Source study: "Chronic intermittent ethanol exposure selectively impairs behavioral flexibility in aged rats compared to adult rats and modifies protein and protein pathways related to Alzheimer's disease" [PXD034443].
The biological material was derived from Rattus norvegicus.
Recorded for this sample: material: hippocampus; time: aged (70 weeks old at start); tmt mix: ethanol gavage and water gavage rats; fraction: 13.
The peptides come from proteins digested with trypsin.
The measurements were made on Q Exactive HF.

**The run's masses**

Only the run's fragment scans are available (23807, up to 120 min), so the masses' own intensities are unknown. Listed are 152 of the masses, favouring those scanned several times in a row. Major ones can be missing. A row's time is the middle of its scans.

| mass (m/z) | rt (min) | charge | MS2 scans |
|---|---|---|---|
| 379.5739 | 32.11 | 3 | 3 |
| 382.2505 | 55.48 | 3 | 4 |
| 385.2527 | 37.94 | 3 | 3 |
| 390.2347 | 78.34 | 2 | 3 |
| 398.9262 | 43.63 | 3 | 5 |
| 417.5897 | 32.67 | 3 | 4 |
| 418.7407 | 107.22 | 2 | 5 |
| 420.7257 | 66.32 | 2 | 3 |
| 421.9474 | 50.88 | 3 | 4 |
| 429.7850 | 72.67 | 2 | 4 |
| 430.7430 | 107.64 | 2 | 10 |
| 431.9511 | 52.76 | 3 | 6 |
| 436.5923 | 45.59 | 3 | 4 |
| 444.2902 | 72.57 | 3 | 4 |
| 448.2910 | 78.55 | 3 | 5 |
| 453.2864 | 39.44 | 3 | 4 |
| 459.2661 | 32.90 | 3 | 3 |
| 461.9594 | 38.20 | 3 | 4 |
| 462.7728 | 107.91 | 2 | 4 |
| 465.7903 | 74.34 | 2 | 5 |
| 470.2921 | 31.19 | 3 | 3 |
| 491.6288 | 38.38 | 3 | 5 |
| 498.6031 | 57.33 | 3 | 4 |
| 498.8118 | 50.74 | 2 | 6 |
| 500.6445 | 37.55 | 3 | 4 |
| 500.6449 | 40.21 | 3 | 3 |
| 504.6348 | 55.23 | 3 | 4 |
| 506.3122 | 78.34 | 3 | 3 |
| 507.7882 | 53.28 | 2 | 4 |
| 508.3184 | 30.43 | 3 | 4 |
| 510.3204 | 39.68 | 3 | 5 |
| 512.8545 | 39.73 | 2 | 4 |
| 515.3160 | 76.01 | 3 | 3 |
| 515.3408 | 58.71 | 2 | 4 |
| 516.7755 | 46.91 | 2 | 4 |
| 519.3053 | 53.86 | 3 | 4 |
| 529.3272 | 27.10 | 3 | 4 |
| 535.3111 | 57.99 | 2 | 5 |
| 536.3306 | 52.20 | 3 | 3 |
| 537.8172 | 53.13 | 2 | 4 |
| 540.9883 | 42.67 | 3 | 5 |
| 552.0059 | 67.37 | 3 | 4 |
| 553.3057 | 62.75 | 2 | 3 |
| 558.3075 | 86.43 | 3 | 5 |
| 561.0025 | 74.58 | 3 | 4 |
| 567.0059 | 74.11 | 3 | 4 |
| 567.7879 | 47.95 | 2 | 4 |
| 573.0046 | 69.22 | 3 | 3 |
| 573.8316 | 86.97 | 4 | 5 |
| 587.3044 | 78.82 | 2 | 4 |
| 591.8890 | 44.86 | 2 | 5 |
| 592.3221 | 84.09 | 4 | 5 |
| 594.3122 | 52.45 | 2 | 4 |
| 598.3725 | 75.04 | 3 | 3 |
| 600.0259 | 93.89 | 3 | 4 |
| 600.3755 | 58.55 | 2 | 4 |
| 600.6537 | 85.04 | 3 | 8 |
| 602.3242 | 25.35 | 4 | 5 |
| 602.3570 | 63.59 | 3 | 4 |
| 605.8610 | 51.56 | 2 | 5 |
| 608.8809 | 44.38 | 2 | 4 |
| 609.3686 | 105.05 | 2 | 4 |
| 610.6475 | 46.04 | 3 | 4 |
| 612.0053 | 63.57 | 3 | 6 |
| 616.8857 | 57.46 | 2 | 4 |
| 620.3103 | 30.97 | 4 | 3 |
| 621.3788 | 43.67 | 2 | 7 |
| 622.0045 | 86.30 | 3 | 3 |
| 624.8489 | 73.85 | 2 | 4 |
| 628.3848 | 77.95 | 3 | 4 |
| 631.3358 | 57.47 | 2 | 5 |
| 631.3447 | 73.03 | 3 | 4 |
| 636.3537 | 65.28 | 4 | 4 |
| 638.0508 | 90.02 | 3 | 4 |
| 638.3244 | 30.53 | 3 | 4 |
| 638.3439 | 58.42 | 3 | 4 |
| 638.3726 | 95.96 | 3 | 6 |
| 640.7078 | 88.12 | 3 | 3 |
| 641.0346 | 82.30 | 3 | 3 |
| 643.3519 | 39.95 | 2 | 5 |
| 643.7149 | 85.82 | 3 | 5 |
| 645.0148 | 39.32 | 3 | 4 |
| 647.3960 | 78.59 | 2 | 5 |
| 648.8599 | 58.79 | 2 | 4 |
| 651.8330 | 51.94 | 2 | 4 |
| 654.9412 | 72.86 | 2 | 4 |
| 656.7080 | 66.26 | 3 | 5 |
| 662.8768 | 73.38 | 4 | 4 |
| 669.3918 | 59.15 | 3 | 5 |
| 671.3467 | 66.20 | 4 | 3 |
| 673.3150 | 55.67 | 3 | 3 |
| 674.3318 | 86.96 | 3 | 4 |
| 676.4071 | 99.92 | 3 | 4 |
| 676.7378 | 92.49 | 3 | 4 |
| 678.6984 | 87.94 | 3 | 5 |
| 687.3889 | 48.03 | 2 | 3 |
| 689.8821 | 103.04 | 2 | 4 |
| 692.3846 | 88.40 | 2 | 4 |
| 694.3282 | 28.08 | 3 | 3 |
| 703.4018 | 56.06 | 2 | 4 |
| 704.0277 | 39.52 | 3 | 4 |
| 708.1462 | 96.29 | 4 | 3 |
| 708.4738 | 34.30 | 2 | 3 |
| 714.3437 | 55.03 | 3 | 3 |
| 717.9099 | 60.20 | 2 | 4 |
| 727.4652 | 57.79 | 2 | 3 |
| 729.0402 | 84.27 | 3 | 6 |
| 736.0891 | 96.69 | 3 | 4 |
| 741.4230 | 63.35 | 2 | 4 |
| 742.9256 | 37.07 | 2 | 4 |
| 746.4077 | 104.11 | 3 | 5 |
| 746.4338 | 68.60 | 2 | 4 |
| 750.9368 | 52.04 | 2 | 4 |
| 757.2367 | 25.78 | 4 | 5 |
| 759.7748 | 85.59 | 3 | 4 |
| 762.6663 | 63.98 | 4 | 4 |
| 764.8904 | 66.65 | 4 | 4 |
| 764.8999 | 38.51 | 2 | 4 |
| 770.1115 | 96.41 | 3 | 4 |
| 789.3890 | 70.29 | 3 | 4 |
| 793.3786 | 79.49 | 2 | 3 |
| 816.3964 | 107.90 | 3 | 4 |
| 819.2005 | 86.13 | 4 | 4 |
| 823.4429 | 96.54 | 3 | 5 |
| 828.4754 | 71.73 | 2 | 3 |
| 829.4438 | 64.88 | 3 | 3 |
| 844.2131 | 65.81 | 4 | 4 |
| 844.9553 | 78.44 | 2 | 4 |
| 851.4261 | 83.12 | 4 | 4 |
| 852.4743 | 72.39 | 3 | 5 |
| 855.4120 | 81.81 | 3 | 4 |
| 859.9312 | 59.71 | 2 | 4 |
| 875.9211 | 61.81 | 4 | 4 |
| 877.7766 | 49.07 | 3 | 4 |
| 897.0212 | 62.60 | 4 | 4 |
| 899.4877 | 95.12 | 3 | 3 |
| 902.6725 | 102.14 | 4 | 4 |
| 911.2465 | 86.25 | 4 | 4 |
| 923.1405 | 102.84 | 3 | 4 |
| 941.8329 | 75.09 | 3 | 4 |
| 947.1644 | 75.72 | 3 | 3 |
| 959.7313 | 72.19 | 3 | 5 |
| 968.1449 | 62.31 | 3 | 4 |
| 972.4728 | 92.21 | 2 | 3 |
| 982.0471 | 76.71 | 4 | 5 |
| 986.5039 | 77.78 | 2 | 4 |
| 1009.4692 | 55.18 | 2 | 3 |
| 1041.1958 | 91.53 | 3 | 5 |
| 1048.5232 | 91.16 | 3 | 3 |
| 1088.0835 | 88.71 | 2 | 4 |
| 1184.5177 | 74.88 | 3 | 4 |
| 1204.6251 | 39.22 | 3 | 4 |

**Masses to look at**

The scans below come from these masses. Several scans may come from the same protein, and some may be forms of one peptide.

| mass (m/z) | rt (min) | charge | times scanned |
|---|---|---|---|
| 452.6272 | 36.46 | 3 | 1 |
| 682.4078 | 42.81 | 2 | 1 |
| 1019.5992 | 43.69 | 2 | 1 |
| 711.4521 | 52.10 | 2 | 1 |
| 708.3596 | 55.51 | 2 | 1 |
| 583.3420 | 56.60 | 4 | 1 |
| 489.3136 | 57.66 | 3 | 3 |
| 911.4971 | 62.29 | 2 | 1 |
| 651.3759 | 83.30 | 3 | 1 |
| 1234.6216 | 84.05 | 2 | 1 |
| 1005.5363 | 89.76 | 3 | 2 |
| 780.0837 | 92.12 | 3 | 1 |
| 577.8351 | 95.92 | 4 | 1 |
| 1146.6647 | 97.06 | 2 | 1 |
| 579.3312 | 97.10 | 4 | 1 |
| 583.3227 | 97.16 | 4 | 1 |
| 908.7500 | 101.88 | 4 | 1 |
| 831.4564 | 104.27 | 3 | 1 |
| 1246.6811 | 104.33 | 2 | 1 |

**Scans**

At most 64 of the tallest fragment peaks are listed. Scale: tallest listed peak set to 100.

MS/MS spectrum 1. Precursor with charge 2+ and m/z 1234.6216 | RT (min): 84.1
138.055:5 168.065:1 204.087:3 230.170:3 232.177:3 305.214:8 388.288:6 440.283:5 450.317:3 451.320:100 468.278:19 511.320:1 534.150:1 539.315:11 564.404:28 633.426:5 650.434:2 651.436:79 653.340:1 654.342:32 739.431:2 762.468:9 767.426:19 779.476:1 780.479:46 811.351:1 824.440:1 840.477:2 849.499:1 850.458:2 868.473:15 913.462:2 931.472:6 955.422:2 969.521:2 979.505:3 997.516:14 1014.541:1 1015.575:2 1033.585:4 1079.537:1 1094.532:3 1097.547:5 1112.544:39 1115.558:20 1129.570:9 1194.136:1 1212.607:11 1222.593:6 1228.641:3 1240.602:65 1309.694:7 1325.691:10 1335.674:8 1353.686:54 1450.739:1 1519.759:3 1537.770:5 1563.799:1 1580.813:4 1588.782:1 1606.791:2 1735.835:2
Fragment annotation:
305.214 tag ion
440.283 a(1)
451.320 y(1)
468.278 b(1)
511.320 a(2)
539.315 b(2)
564.404 y(2)
633.426 y(3)-H2O
651.436 y(3)
654.342 b(3)
739.431 a(4)
762.468 y(4)-H2O
767.426 b(4)
780.479 y(4)
840.477 a(5)
850.458 b(5)-H2O
868.473 b(5)
913.462 y(5)-H2O
931.472 y(5)
969.521 a(6)
979.505 b(6)-H2O
997.516 b(6)
1094.532 b(7)-H2O
1097.547 y(7)-H2O
1112.544 b(7)
1115.558 y(7)
1212.607 a(8)
1222.593 b(8)-H2O
1228.641 y(8)
1240.602 b(8)
1325.691 a(9)
1335.674 b(9)-H2O
1353.686 b(9)
1450.739 b(10)
1519.759 b(11)-H2O
1537.770 b(11)
Matches:
1) [+304.2071]-YADLTEDQLPSC[+47.9847]ESLK[+304.2071] (fairly confident, 90%)

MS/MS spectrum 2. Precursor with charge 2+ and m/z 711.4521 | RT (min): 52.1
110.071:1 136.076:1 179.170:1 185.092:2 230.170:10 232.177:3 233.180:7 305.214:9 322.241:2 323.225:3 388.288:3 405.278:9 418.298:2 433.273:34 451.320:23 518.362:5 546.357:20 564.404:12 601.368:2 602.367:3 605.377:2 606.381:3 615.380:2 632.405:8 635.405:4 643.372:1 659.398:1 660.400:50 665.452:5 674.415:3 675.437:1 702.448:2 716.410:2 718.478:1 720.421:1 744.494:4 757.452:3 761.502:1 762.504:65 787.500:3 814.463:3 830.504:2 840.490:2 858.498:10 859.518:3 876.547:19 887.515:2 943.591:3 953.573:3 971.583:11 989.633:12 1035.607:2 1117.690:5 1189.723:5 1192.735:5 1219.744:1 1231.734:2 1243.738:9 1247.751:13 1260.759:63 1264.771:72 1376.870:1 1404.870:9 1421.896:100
Fragment annotation:
305.214 tag ion
405.278 a(1)
433.273 b(1)
451.320 y(1)
518.362 a(2)
546.357 b(2)
564.404 y(2)
632.405 a(3)
643.372 b(3)-NH3
660.400 b(3)
665.452 y(3)
702.448 precursor-H2O^2
744.494 y(4)-H2O
757.452 b(4)
762.504 y(4)
830.504 a(5)
840.490 b(5)-H2O
858.498 b(5)
859.518 y(5)-NH3
876.547 y(5)
943.591 a(6)
953.573 b(6)-H2O
971.583 b(6)
989.633 y(6)
1421.896 precursor
Matches:
1) [+304.2071]-QLNPTLK[+304.2071] (confident, 99%)

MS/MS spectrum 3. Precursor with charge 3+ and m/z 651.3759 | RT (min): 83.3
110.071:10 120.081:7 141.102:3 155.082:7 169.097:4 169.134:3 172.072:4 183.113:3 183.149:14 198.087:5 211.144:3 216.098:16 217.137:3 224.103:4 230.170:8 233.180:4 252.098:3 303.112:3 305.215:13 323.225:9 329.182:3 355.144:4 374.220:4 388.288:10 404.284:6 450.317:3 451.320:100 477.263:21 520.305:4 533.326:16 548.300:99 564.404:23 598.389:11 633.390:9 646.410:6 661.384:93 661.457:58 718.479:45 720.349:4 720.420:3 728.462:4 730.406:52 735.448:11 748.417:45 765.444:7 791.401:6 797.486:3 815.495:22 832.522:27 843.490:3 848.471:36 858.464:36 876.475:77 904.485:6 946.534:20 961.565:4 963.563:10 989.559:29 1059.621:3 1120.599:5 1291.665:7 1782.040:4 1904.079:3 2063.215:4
Fragment annotation:
155.082 internal GP
172.072 internal NG
183.149 internal PI-CO
198.087 internal SQ-H2O
211.144 internal PI
216.098 internal SQ
303.112 internal MNG
305.215 tag ion
329.182 internal LSQ
451.320 y(1)
477.263 b(2)
520.305 a(3)
548.300 b(3)
564.404 y(2)
633.390 a(4)
661.384 b(4)
661.457 y(3)
718.479 y(4)
720.420 a(5)
730.406 b(5)-H2O
748.417 b(5)
815.495 y(5)-NH3
832.522 y(5)
858.464 b(6)-H2O
876.475 b(6)
946.534 y(6)-NH3
961.565 a(7)
963.563 y(6)
989.559 b(7)
1059.621 y(7)-NH3
1120.599 b(8)
1291.665 b(10)
Matches:
1) [+304.2071]-GDALSQLMNGPIK[+304.2071] (confident, 99%)

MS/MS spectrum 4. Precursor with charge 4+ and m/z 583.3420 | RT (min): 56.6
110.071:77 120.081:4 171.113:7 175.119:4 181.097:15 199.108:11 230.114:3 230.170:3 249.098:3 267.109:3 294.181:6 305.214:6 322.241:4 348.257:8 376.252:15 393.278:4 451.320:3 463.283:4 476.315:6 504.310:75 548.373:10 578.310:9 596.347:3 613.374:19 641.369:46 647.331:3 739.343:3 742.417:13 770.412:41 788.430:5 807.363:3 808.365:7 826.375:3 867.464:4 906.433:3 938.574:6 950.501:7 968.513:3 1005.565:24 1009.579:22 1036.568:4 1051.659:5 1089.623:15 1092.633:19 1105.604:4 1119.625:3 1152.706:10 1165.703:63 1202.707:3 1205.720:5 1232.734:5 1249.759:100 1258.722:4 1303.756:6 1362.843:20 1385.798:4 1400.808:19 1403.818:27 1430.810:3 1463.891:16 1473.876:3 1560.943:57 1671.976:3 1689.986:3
Fragment annotation:
110.071 imm(H)
120.081 imm(F)
171.113 internal PT-CO
181.097 internal PT-H2O
199.108 internal PT
249.098 internal HE-H2O
267.109 internal HE
305.214 tag ion
348.257 a(1)
376.252 b(1)
451.320 y(1)
476.315 a(2)
504.310 b(2)
548.373 y(2)
613.374 a(3)
641.369 b(3)
742.417 a(4)
770.412 b(4)
867.464 b(5)
938.574 y(5)
950.501 b(6)-H2O
968.513 b(6)
1051.659 y(6)
1152.706 y(7)
1232.734 y(8)-NH3
1249.759 y(8)
1362.843 y(9)
1463.891 y(10)
1560.943 y(11)
1671.976 y(12)-H2O
1689.986 y(12)
Matches:
1) [+304.2071]-AQHEPTLPTLSFRPK[+304.2071] (confident, 99%)

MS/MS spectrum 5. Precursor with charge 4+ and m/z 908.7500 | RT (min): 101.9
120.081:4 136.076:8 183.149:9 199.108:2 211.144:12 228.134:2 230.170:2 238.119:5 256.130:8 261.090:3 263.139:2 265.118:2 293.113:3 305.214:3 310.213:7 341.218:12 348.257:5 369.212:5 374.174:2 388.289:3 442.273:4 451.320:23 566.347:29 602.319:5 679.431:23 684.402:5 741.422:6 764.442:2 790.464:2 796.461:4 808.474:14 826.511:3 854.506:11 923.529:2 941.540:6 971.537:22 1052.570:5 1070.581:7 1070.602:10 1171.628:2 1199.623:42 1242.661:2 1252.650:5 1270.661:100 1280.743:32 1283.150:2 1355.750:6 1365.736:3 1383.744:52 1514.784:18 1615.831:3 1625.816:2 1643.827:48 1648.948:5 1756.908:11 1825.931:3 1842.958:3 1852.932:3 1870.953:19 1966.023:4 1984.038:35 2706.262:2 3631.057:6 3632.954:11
Fragment annotation:
136.076 imm(Y)
183.149 internal LP-CO
199.108 internal PT
211.144 internal LP
228.134 internal LN
238.119 internal PTG-H2O
256.130 internal PTG
261.090 internal ME
263.139 internal VY
265.118 internal YE-CO
293.113 internal YE
305.214 tag ion
310.213 internal PIV
341.218 internal LNL
369.212 internal LPTG
374.174 internal IME
442.273 b(1)
451.320 y(1)
566.347 y(2)
602.319 internal PIVYE
679.431 y(3)
684.402 b(3)
741.422 b(4)
790.464 y(4)-H2O
808.474 y(4)
826.511 a(5)
854.506 b(5)
923.529 b(6)-H2O
941.540 b(6)
971.537 y(5)
1052.570 b(7)-H2O
1070.581 b(7)
1070.602 y(6)
1171.628 a(8)
1199.623 b(8)
1242.661 a(9)
1252.650 b(9)-H2O
1270.661 b(9)
1280.743 y(8)
1355.750 a(10)
1365.736 b(10)-H2O
1383.744 b(10)
1514.784 b(11)
1615.831 a(12)
1625.816 b(12)-H2O
1643.827 b(12)
1648.948 y(12)
1756.908 b(13)
1842.958 a(14)
1852.932 b(14)-H2O
1870.953 b(14)
1966.023 b(15)-H2O
1984.038 b(15)
Matches:
1) [+304.2071]-HLEGLSEEAIMELNLPTGIPIVYELDK[+304.2071] (confident, 99%)

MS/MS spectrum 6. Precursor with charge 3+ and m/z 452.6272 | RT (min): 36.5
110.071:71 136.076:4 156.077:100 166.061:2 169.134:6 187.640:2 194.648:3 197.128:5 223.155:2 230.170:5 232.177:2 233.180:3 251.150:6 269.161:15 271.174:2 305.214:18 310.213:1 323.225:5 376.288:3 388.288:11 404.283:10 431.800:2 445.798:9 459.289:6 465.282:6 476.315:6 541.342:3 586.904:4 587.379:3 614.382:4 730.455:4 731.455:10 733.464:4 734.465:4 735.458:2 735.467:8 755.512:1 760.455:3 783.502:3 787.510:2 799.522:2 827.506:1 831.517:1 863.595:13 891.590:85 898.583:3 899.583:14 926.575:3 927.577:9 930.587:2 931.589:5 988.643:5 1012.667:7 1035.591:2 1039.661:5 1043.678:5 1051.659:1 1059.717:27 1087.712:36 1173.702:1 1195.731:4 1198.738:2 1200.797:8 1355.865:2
Fragment annotation:
110.071 imm(H)
156.077 y(1)
169.134 internal PV-CO
197.128 internal PV
251.150 y(2)-H2O
269.161 y(2)
305.214 tag ion
310.213 internal PVL
459.289 b(2)
465.282 y(4)
863.595 a(3)
891.590 b(3)
988.643 b(4)
1059.717 a(5)
1087.712 b(5)
1200.797 b(6)
1355.865 precursor
Matches:
1) [+304.2071]-PGK[+304.2071]PVLH (fairly confident, 95%)

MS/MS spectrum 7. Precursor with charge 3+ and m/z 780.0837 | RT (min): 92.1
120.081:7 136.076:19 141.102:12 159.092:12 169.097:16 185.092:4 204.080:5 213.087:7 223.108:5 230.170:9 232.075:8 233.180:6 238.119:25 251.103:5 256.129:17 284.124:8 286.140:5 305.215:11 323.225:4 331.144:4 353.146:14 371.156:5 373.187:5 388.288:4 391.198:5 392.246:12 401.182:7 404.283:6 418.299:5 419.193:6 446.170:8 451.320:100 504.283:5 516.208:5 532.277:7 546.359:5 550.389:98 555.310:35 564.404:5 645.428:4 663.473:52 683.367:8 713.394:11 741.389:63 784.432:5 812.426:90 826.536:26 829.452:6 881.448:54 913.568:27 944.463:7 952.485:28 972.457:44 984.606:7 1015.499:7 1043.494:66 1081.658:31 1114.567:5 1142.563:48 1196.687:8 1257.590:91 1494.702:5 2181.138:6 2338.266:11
Fragment annotation:
136.076 imm(Y)
141.102 internal PA-CO
159.092 imm(W)
169.097 internal PA
185.092 internal DP-CO
204.080 internal AC[+57.0215]-CO
213.087 internal DP
223.108 internal SY-CO
232.075 internal AC[+57.0215]
238.119 internal PAS-H2O
251.103 internal SY
256.129 internal PAS
284.124 internal DPA
286.140 internal AVD
305.215 tag ion
331.144 internal C[+57.0215]AV
371.156 internal DPAS
392.246 b(1)
419.193 internal PASY
446.170 internal C[+57.0215]AVD
451.320 y(1)
532.277 internal PASYL
550.389 y(2)
555.310 b(2)
663.473 y(3)
713.394 a(3)
741.389 b(3)
784.432 a(4)
812.426 b(4)
826.536 y(4)
913.568 y(5)
944.463 a(5)
972.457 b(5)
984.606 y(6)
1015.499 a(6)
1043.494 b(6)
1081.658 y(7)
1114.567 a(7)
1142.563 b(7)
1196.687 y(8)
1257.590 b(8)
1494.702 b(11)-H2O
Matches:
1) [+304.2071]-SYWAC[+57.0215]AVDPASYLVK[+304.2071] (confident, 99%)

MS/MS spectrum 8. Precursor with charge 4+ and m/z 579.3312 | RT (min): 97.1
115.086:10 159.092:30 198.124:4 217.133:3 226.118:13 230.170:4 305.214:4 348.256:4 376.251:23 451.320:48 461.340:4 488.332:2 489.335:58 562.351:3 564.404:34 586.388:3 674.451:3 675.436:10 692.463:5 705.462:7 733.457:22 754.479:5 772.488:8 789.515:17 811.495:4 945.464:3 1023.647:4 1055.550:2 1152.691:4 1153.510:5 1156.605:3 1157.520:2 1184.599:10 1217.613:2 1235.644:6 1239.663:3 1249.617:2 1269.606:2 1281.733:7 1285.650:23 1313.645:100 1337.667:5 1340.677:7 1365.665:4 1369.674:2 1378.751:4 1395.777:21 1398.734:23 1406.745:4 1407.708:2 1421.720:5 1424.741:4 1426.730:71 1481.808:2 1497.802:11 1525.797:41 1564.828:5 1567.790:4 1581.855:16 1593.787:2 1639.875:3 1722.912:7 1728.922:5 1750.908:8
Fragment annotation:
159.092 imm(W)
198.124 internal PQ-CO
226.118 internal PQ
305.214 tag ion
348.256 a(1)
376.251 b(1)
451.320 y(1)
461.340 a(2)
489.335 b(2)
564.404 y(2)
586.388 b(3)
674.451 y(3)-H2O
675.436 y(3)-NH3
692.463 y(3)
705.462 a(4)
733.457 b(4)
772.488 y(4)-NH3
789.515 y(4)
1156.605 a(7)
1184.599 b(7)
1281.733 y(8)
1285.650 a(8)
1313.645 b(8)
1378.751 y(9)-NH3
1395.777 y(9)
1398.734 a(9)
1426.730 b(9)
1497.802 a(10)
1525.797 b(10)
1564.828 y(10)-NH3
1581.855 y(10)
1722.912 a(12)
1728.922 y(11)
1750.908 b(12)
Matches:
1) [+304.2071]-ALPFWNEEIVPQIK[+304.2071], carrying a sodium ion in place of a proton (+21.982 Da) at an undetermined site (fairly confident, 90%)

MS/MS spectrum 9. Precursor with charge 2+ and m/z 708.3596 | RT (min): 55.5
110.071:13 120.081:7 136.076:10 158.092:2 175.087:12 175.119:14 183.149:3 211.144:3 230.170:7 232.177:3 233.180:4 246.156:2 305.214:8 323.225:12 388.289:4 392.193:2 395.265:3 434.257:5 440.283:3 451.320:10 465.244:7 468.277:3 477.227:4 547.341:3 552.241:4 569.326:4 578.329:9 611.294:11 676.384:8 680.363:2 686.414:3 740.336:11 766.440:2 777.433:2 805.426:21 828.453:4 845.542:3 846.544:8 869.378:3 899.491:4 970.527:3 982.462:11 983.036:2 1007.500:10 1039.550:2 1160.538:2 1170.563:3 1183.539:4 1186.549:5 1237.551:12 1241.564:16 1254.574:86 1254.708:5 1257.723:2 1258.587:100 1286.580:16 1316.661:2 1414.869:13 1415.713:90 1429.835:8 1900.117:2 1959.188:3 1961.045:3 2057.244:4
Fragment annotation:
136.076 imm(Y)
158.092 y(1)-NH3
175.119 y(1)
246.156 y(2)
305.214 tag ion
392.193 y(3)-NH3
434.257 b(1)
547.341 b(2)
611.294 y(4)
676.384 b(3)
740.336 y(5)
777.433 a(4)
805.426 b(4)
869.378 y(6)
982.462 y(7)
1007.500 b(5)
1170.563 b(6)
1415.713 precursor
Matches:
1) [+304.2071]-ELEEW[+15.9949]YAR (fairly confident, 90%)

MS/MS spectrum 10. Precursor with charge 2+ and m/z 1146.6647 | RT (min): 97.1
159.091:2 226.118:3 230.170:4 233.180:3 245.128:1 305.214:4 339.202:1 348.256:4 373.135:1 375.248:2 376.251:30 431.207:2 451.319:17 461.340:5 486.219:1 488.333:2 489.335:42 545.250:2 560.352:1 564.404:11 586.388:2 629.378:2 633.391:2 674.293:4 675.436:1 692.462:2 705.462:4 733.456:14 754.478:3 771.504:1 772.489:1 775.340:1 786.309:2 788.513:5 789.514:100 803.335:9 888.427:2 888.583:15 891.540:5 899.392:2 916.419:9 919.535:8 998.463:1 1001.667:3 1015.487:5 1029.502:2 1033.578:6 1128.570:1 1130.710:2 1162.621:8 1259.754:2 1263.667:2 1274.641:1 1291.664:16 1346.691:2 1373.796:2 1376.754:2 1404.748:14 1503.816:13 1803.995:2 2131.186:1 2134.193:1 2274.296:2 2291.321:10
Compared with scan 8, the neutral mass is about 21.98 Da lighter. The peaks in common include that scan's b(1), b(2), b(3), b(4), y(1), y(2), y(3) and y(4). Moved by the same mass: that scan's b(7) to 1162.621, b(8) to 1291.664, b(9) to 1404.748, b(10) to 1503.816, y(8) to 1259.754.
Fragment annotation:
159.091 imm(W)
226.118 internal PQ
245.128 internal PF
305.214 tag ion
339.202 internal PQI
348.256 a(1)
373.135 internal NEE
376.251 b(1)
431.207 internal PFW
451.319 y(1)
461.340 a(2)
486.219 internal NEEI
489.335 b(2)
545.250 internal PFWN
564.404 y(2)
586.388 b(3)
674.293 internal PFWNE
675.436 y(3)-NH3
692.462 y(3)
705.462 a(4)
733.456 b(4)
771.504 y(4)-H2O
772.489 y(4)-NH3
789.514 y(4)
803.335 internal PFWNEE
888.583 y(5)
891.540 a(5)
919.535 b(5)
1001.667 y(6)
1033.578 b(6)
1130.710 y(7)
1162.621 b(7)
1259.754 y(8)
1263.667 a(8)
1274.641 b(8)-NH3
1291.664 b(8)
1373.796 y(9)
1376.754 a(9)
1404.748 b(9)
1503.816 b(10)
1803.995 y(12)
Matches:
1) [+304.2071]-ALPFWNEEIVPQIK[+304.2071] (confident, 99%)

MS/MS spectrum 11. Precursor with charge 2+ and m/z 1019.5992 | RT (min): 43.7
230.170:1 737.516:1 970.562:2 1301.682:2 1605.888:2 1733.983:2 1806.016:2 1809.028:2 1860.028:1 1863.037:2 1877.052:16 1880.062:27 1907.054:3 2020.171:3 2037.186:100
Fragment annotation:
737.516 b(1)
1301.682 y(10)
Matches:
1) [+304.2071]-K[+304.2071]AMEAVAAQGK[+304.2071] with a sodium ion in place of a proton (+21.982 Da) (unlocalised) (tentative, 40%)

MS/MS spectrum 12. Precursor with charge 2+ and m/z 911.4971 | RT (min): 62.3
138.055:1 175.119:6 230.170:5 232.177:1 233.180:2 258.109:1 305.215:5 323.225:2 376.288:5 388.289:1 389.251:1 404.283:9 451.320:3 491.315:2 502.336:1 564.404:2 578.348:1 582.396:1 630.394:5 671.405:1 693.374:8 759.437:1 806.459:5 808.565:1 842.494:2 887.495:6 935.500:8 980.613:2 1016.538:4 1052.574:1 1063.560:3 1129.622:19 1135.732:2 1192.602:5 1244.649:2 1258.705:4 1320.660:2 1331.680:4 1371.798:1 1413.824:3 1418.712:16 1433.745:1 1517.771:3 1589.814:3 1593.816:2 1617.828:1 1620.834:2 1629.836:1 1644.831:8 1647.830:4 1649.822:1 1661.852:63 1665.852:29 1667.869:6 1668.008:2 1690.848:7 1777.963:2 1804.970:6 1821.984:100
Fragment annotation:
175.119 y(1)
305.215 tag ion
376.288 a(1)
389.251 y(3)
404.283 b(1)
491.315 b(2)
502.336 y(4)
578.348 b(3)
630.394 y(5)
693.374 b(4)
759.437 y(6)
806.459 b(5)
887.495 y(7)
935.500 b(6)
1016.538 y(8)
1063.560 b(7)
1129.622 y(9)
1192.602 b(8)
1244.649 y(10)
1320.660 b(9)
1331.680 y(11)
1418.712 y(12)
1433.745 b(10)
1517.771 b(11)-NH3
1821.984 precursor
Matches:
1) [+304.2071]-VSSDLEQEQLTIR (confident, 99%)

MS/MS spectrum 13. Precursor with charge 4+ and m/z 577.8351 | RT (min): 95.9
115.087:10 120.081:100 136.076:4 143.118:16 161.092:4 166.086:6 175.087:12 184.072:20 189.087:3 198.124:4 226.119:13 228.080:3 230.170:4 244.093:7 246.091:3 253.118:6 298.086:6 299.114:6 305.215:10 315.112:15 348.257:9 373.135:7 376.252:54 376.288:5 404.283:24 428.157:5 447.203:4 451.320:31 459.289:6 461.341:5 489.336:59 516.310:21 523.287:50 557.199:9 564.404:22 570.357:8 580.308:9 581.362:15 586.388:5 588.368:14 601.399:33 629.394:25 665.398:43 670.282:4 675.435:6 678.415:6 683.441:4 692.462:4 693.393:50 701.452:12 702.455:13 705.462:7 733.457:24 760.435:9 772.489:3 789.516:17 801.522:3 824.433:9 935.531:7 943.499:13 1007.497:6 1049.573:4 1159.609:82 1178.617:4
Compared with scan 10, the neutral mass is about 16.00 Da heavier. Shared peaks include scan 10's b(1), b(2), b(3), b(4), y(1), y(2), y(3) and y(4). Moved by the same mass: that scan's b(5) to 935.531, b(6) to 1049.573, b(7) to 1178.617.
Fragment annotation:
120.081 imm(F)
305.215 tag ion
348.257 a(1)
373.135 internal NEE
376.252 b(1)
447.203 internal PFW[+15.9949]
451.320 y(1)
461.341 a(2)
489.336 b(2)
564.404 y(2)
586.388 b(3)
675.435 y(3)-NH3
692.462 y(3)
705.462 a(4)
733.457 b(4)
772.489 y(4)-NH3
789.516 y(4)
935.531 b(5)
1049.573 b(6)
1178.617 b(7)
Matches:
1) [+304.2071]-ALPFW[+15.9949]NEEIVPQIK[+304.2071] (fairly confident, 90%)

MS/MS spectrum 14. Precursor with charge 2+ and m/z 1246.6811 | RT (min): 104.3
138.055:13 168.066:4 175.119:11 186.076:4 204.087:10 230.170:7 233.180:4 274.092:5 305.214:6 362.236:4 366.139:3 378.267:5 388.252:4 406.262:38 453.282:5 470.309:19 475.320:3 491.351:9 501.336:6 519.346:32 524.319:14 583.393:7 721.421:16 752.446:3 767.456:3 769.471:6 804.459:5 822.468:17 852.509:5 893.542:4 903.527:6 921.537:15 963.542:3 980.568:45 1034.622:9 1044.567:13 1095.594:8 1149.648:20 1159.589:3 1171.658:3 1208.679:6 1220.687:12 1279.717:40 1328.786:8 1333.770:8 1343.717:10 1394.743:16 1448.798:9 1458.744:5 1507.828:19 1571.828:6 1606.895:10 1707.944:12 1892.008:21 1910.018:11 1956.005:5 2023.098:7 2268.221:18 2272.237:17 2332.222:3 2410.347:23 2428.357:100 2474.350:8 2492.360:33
Fragment annotation:
175.119 y(1)
305.214 tag ion
378.267 a(1)
406.262 b(1)
453.282 y(4)-NH3
470.309 y(4)
491.351 a(2)
501.336 b(2)-H2O
519.346 b(2)
583.393 y(5)
721.421 b(3)
752.446 y(6)-NH3
769.471 y(6)
804.459 b(4)-H2O
822.468 b(4)
852.509 y(7)-CH4SO
893.542 a(5)
903.527 b(5)-H2O
921.537 b(5)
980.568 y(8)-CH4SO
1034.622 b(6)
1044.567 y(8)
1095.594 y(9)-CH4SO
1149.648 b(7)
1159.589 y(9)
1208.679 y(10)-CH4SO
1220.687 b(8)
1279.717 y(11)-CH4SO
1333.770 b(9)
1343.717 y(11)
1394.743 y(12)-CH4SO
1448.798 b(10)
1458.744 y(12)
1507.828 y(13)-CH4SO
1571.828 y(13)
1606.895 y(14)-CH4SO
1707.944 y(15)-CH4SO
1910.018 y(16)-CH4SO
1956.005 y(16)-H2O
2023.098 y(17)-CH4SO
2492.360 precursor
Matches:
1) [+304.2071]-TLW[+15.9949]TVLDAIDQM[+15.9949]WLPVVR (fairly confident, 90%)

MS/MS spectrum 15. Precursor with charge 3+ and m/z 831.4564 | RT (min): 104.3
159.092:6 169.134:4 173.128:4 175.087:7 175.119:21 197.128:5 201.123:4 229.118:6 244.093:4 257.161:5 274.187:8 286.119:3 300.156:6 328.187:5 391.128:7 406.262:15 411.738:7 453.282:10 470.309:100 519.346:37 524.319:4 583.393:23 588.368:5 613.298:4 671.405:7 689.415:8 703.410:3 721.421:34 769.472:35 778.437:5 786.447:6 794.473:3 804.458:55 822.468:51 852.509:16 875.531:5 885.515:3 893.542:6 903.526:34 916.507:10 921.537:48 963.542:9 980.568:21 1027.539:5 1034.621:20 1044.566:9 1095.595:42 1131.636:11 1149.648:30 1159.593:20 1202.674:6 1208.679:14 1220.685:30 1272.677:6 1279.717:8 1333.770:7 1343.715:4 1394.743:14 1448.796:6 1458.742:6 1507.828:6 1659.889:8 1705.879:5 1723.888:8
Same neutral mass as scan 14, in a different charge state and at about the same time. Recurring here: that scan's y(1), y(4), y(5), y(6), y(8), y(9), y(11) and y(12).
Fragment annotation:
159.092 imm(W)
169.134 internal PV-CO
173.128 internal TV-CO
175.119 y(1)
197.128 internal PV
201.123 internal TV
229.118 internal LD
244.093 internal DQ
257.161 y(2)-NH3
274.187 y(2)
300.156 internal LDA
328.187 internal VLD
391.128 internal DQM[+15.9949]
406.262 b(1)
453.282 y(4)-NH3
470.309 y(4)
519.346 b(2)
583.393 y(5)
703.410 b(3)-H2O
721.421 b(3)
769.472 y(6)
794.473 a(4)
804.458 b(4)-H2O
822.468 b(4)
852.509 y(7)-CH4SO
893.542 a(5)
903.526 b(5)-H2O
916.507 y(7)
921.537 b(5)
980.568 y(8)-CH4SO
1027.539 y(8)-NH3
1034.621 b(6)
1044.566 y(8)
1095.595 y(9)-CH4SO
1131.636 b(7)-H2O
1149.648 b(7)
1159.593 y(9)
1202.674 b(8)-H2O
1208.679 y(10)-CH4SO
1220.685 b(8)
1272.677 y(10)
1279.717 y(11)-CH4SO
1333.770 b(9)
1343.715 y(11)
1394.743 y(12)-CH4SO
1448.796 b(10)
1458.742 y(12)
1507.828 y(13)-CH4SO
1659.889 b(12)-CH4SO
1705.879 b(12)-H2O
1723.888 b(12)
Matches:
1) [+304.2071]-TLW[+15.9949]TVLDAIDQM[+15.9949]WLPVVR (fairly confident, 90%)

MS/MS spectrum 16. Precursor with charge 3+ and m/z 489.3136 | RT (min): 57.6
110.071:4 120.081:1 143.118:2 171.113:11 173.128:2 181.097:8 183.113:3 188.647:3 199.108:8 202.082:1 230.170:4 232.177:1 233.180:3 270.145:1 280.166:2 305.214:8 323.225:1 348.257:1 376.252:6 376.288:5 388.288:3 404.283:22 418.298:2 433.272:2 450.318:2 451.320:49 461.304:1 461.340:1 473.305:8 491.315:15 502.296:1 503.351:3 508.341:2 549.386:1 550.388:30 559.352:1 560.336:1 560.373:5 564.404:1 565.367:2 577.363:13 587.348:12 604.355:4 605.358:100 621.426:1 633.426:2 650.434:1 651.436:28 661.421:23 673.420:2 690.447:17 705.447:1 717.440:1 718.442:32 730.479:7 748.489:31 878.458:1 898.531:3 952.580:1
Fragment annotation:
171.113 internal PT-CO
181.097 internal PT-H2O
199.108 internal PT
202.082 internal SN
305.214 tag ion
376.288 a(1)
404.283 b(1)
451.320 y(1)
473.305 b(2)-H2O
491.315 b(2)
550.388 y(2)
577.363 a(3)
587.348 b(3)-H2O
605.358 b(3)
633.426 y(3)-H2O
651.436 y(3)
690.447 a(4)
718.442 b(4)
730.479 y(4)-H2O
748.489 y(4)
898.531 b(6)-H2O
Matches:
1) [+304.2071]-VSNLPTVK[+304.2071] (confident, 99%)

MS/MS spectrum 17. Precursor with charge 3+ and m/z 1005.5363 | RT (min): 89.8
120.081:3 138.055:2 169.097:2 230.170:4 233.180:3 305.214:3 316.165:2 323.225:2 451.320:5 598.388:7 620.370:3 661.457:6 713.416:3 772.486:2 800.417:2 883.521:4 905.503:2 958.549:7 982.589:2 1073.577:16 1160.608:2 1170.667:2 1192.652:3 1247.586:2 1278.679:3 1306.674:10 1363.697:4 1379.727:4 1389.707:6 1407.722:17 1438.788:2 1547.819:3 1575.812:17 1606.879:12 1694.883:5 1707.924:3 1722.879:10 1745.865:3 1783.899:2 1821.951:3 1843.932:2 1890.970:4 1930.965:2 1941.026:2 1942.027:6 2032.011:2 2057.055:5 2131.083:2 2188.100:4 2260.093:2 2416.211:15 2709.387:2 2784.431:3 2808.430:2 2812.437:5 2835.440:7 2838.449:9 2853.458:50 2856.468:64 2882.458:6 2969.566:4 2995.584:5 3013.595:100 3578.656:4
Fragment annotation: none made
Matches: unidentified

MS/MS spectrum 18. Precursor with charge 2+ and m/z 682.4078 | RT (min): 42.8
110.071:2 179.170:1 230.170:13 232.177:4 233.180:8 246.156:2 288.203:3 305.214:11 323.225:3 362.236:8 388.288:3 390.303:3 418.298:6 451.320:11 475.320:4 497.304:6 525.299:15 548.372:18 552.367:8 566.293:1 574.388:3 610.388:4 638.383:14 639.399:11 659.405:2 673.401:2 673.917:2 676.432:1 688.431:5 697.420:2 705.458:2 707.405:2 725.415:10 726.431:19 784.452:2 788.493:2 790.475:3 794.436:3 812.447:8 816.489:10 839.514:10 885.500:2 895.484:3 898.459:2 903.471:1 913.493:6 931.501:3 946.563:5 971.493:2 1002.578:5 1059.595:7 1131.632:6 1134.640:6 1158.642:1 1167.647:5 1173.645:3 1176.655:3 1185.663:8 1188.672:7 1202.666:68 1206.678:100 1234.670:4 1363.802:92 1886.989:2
Fragment annotation:
305.214 tag ion
362.236 b(1)
451.320 y(1)
497.304 a(2)
525.299 b(2)
552.367 y(2)
610.388 a(3)
638.383 b(3)
639.399 y(3)
673.401 precursor-H2O^2
697.420 a(4)
707.405 b(4)-H2O
725.415 b(4)
726.431 y(4)
784.452 a(5)
794.436 b(5)-H2O
812.447 b(5)
839.514 y(5)
885.500 a(6)
895.484 b(6)-H2O
913.493 b(6)
1002.578 y(6)
1363.802 precursor
Matches:
1) [+304.2071]-GYLSSTK[+304.2071] (confident, 99%)
Another precursor seems to contribute: [+304.2071]-IGVNQPK[+304.2071]/2 at m/z 682.43, with b(2) 475.320, y(2) 548.372, b(3) 574.388, y(3) 676.432, b(4) 688.431, y(4) 790.475, b(5) 816.489, y(6) 946.563

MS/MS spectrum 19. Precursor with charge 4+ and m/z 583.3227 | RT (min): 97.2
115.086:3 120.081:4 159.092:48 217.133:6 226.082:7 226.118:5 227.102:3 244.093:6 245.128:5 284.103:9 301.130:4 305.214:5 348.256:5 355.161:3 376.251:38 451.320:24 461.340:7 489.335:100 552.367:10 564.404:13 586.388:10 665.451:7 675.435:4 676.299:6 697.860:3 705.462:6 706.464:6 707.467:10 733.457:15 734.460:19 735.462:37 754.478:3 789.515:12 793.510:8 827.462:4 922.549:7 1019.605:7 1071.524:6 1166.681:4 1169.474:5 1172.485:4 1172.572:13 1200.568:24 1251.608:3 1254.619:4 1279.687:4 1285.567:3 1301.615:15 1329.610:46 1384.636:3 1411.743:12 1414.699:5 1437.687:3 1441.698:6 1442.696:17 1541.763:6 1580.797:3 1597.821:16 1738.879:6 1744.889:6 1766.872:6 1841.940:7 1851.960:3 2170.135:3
Fragment annotation: none made
Matches: unidentified

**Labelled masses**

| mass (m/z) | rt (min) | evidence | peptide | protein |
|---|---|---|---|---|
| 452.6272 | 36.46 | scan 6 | [+304.2071]-PGK[+304.2071]PVLH | Gsta3 (or a close relative) |
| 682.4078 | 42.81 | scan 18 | [+304.2071]-GYLSSTK[+304.2071] | Rtn3 |
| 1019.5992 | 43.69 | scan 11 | [+304.2071]-K[+304.2071]AMEAVAAQGK[+304.2071] and a sodium ion in place of a proton (+21.982 Da), position not fixed by the fragments (only a guess) | Pgam1 (or a close relative), if the peptide is right |
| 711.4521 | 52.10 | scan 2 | [+304.2071]-QLNPTLK[+304.2071] | Plcl1 |
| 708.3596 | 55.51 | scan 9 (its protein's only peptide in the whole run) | [+304.2071]-ELEEW[+15.9949]YAR | Clta (rests on one peptide) |
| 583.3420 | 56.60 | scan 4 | [+304.2071]-AQHEPTLPTLSFRPK[+304.2071] | Trim46 |
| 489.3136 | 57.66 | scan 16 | [+304.2071]-VSNLPTVK[+304.2071] | Gsta3 (or a close relative) |
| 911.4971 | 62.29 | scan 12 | [+304.2071]-VSSDLEQEQLTIR | Rtn3 |
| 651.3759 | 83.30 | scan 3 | [+304.2071]-GDALSQLMNGPIK[+304.2071] | Scpep1 |
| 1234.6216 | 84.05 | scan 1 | [+304.2071]-YADLTEDQLPSC[+47.9847]ESLK[+304.2071] | Pgam1 |
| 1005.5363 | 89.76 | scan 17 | unknown | - |
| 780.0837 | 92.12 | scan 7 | [+304.2071]-SYWAC[+57.0215]AVDPASYLVK[+304.2071] | Trim46 |
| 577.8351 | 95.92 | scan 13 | [+304.2071]-ALPFW[+15.9949]NEEIVPQIK[+304.2071] | Pgam1 |
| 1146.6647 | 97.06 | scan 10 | [+304.2071]-ALPFWNEEIVPQIK[+304.2071] | Pgam1 |
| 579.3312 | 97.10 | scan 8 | [+304.2071]-ALPFWNEEIVPQIK[+304.2071] and a sodium ion in place of a proton (+21.982 Da), position not fixed by the fragments | Pgam1 |
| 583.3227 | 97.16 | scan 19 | unknown | - |
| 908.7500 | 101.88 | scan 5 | [+304.2071]-HLEGLSEEAIMELNLPTGIPIVYELDK[+304.2071] | Pgam1 |
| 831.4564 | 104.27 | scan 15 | [+304.2071]-TLW[+15.9949]TVLDAIDQM[+15.9949]WLPVVR | Pgam1 |
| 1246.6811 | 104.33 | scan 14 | [+304.2071]-TLW[+15.9949]TVLDAIDQM[+15.9949]WLPVVR | Pgam1 |

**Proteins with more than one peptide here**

- Scans 1, 5, 8, 10, 13, 14 and 15: 4 peptides of Phosphoglycerate mutase 1 (Pgam1, P25113). These scans cover residues 66-83, 142-157, 163-176 and 196-222 of its 254 residues. Scan 11 may belong here too.
- Scans 4 and 7: 2 peptides of Tripartite motif-containing protein 46 (Trim46, A0A0G2JXN2). These scans cover residues 209-223 and 592-606 of its 759 residues.
- Scans 6 and 16: 2 peptides of Glutathione S-transferase alpha-3 (Gsta3, P04904). These scans cover residues 2-8 and 188-195 of its 221 residues. Each could also come from a close relative.
- Scans 12 and 18: 2 peptides of Reticulon-3 (Rtn3, Q6RJR6). These scans cover residues 382-388 and 651-663 of its 940 residues.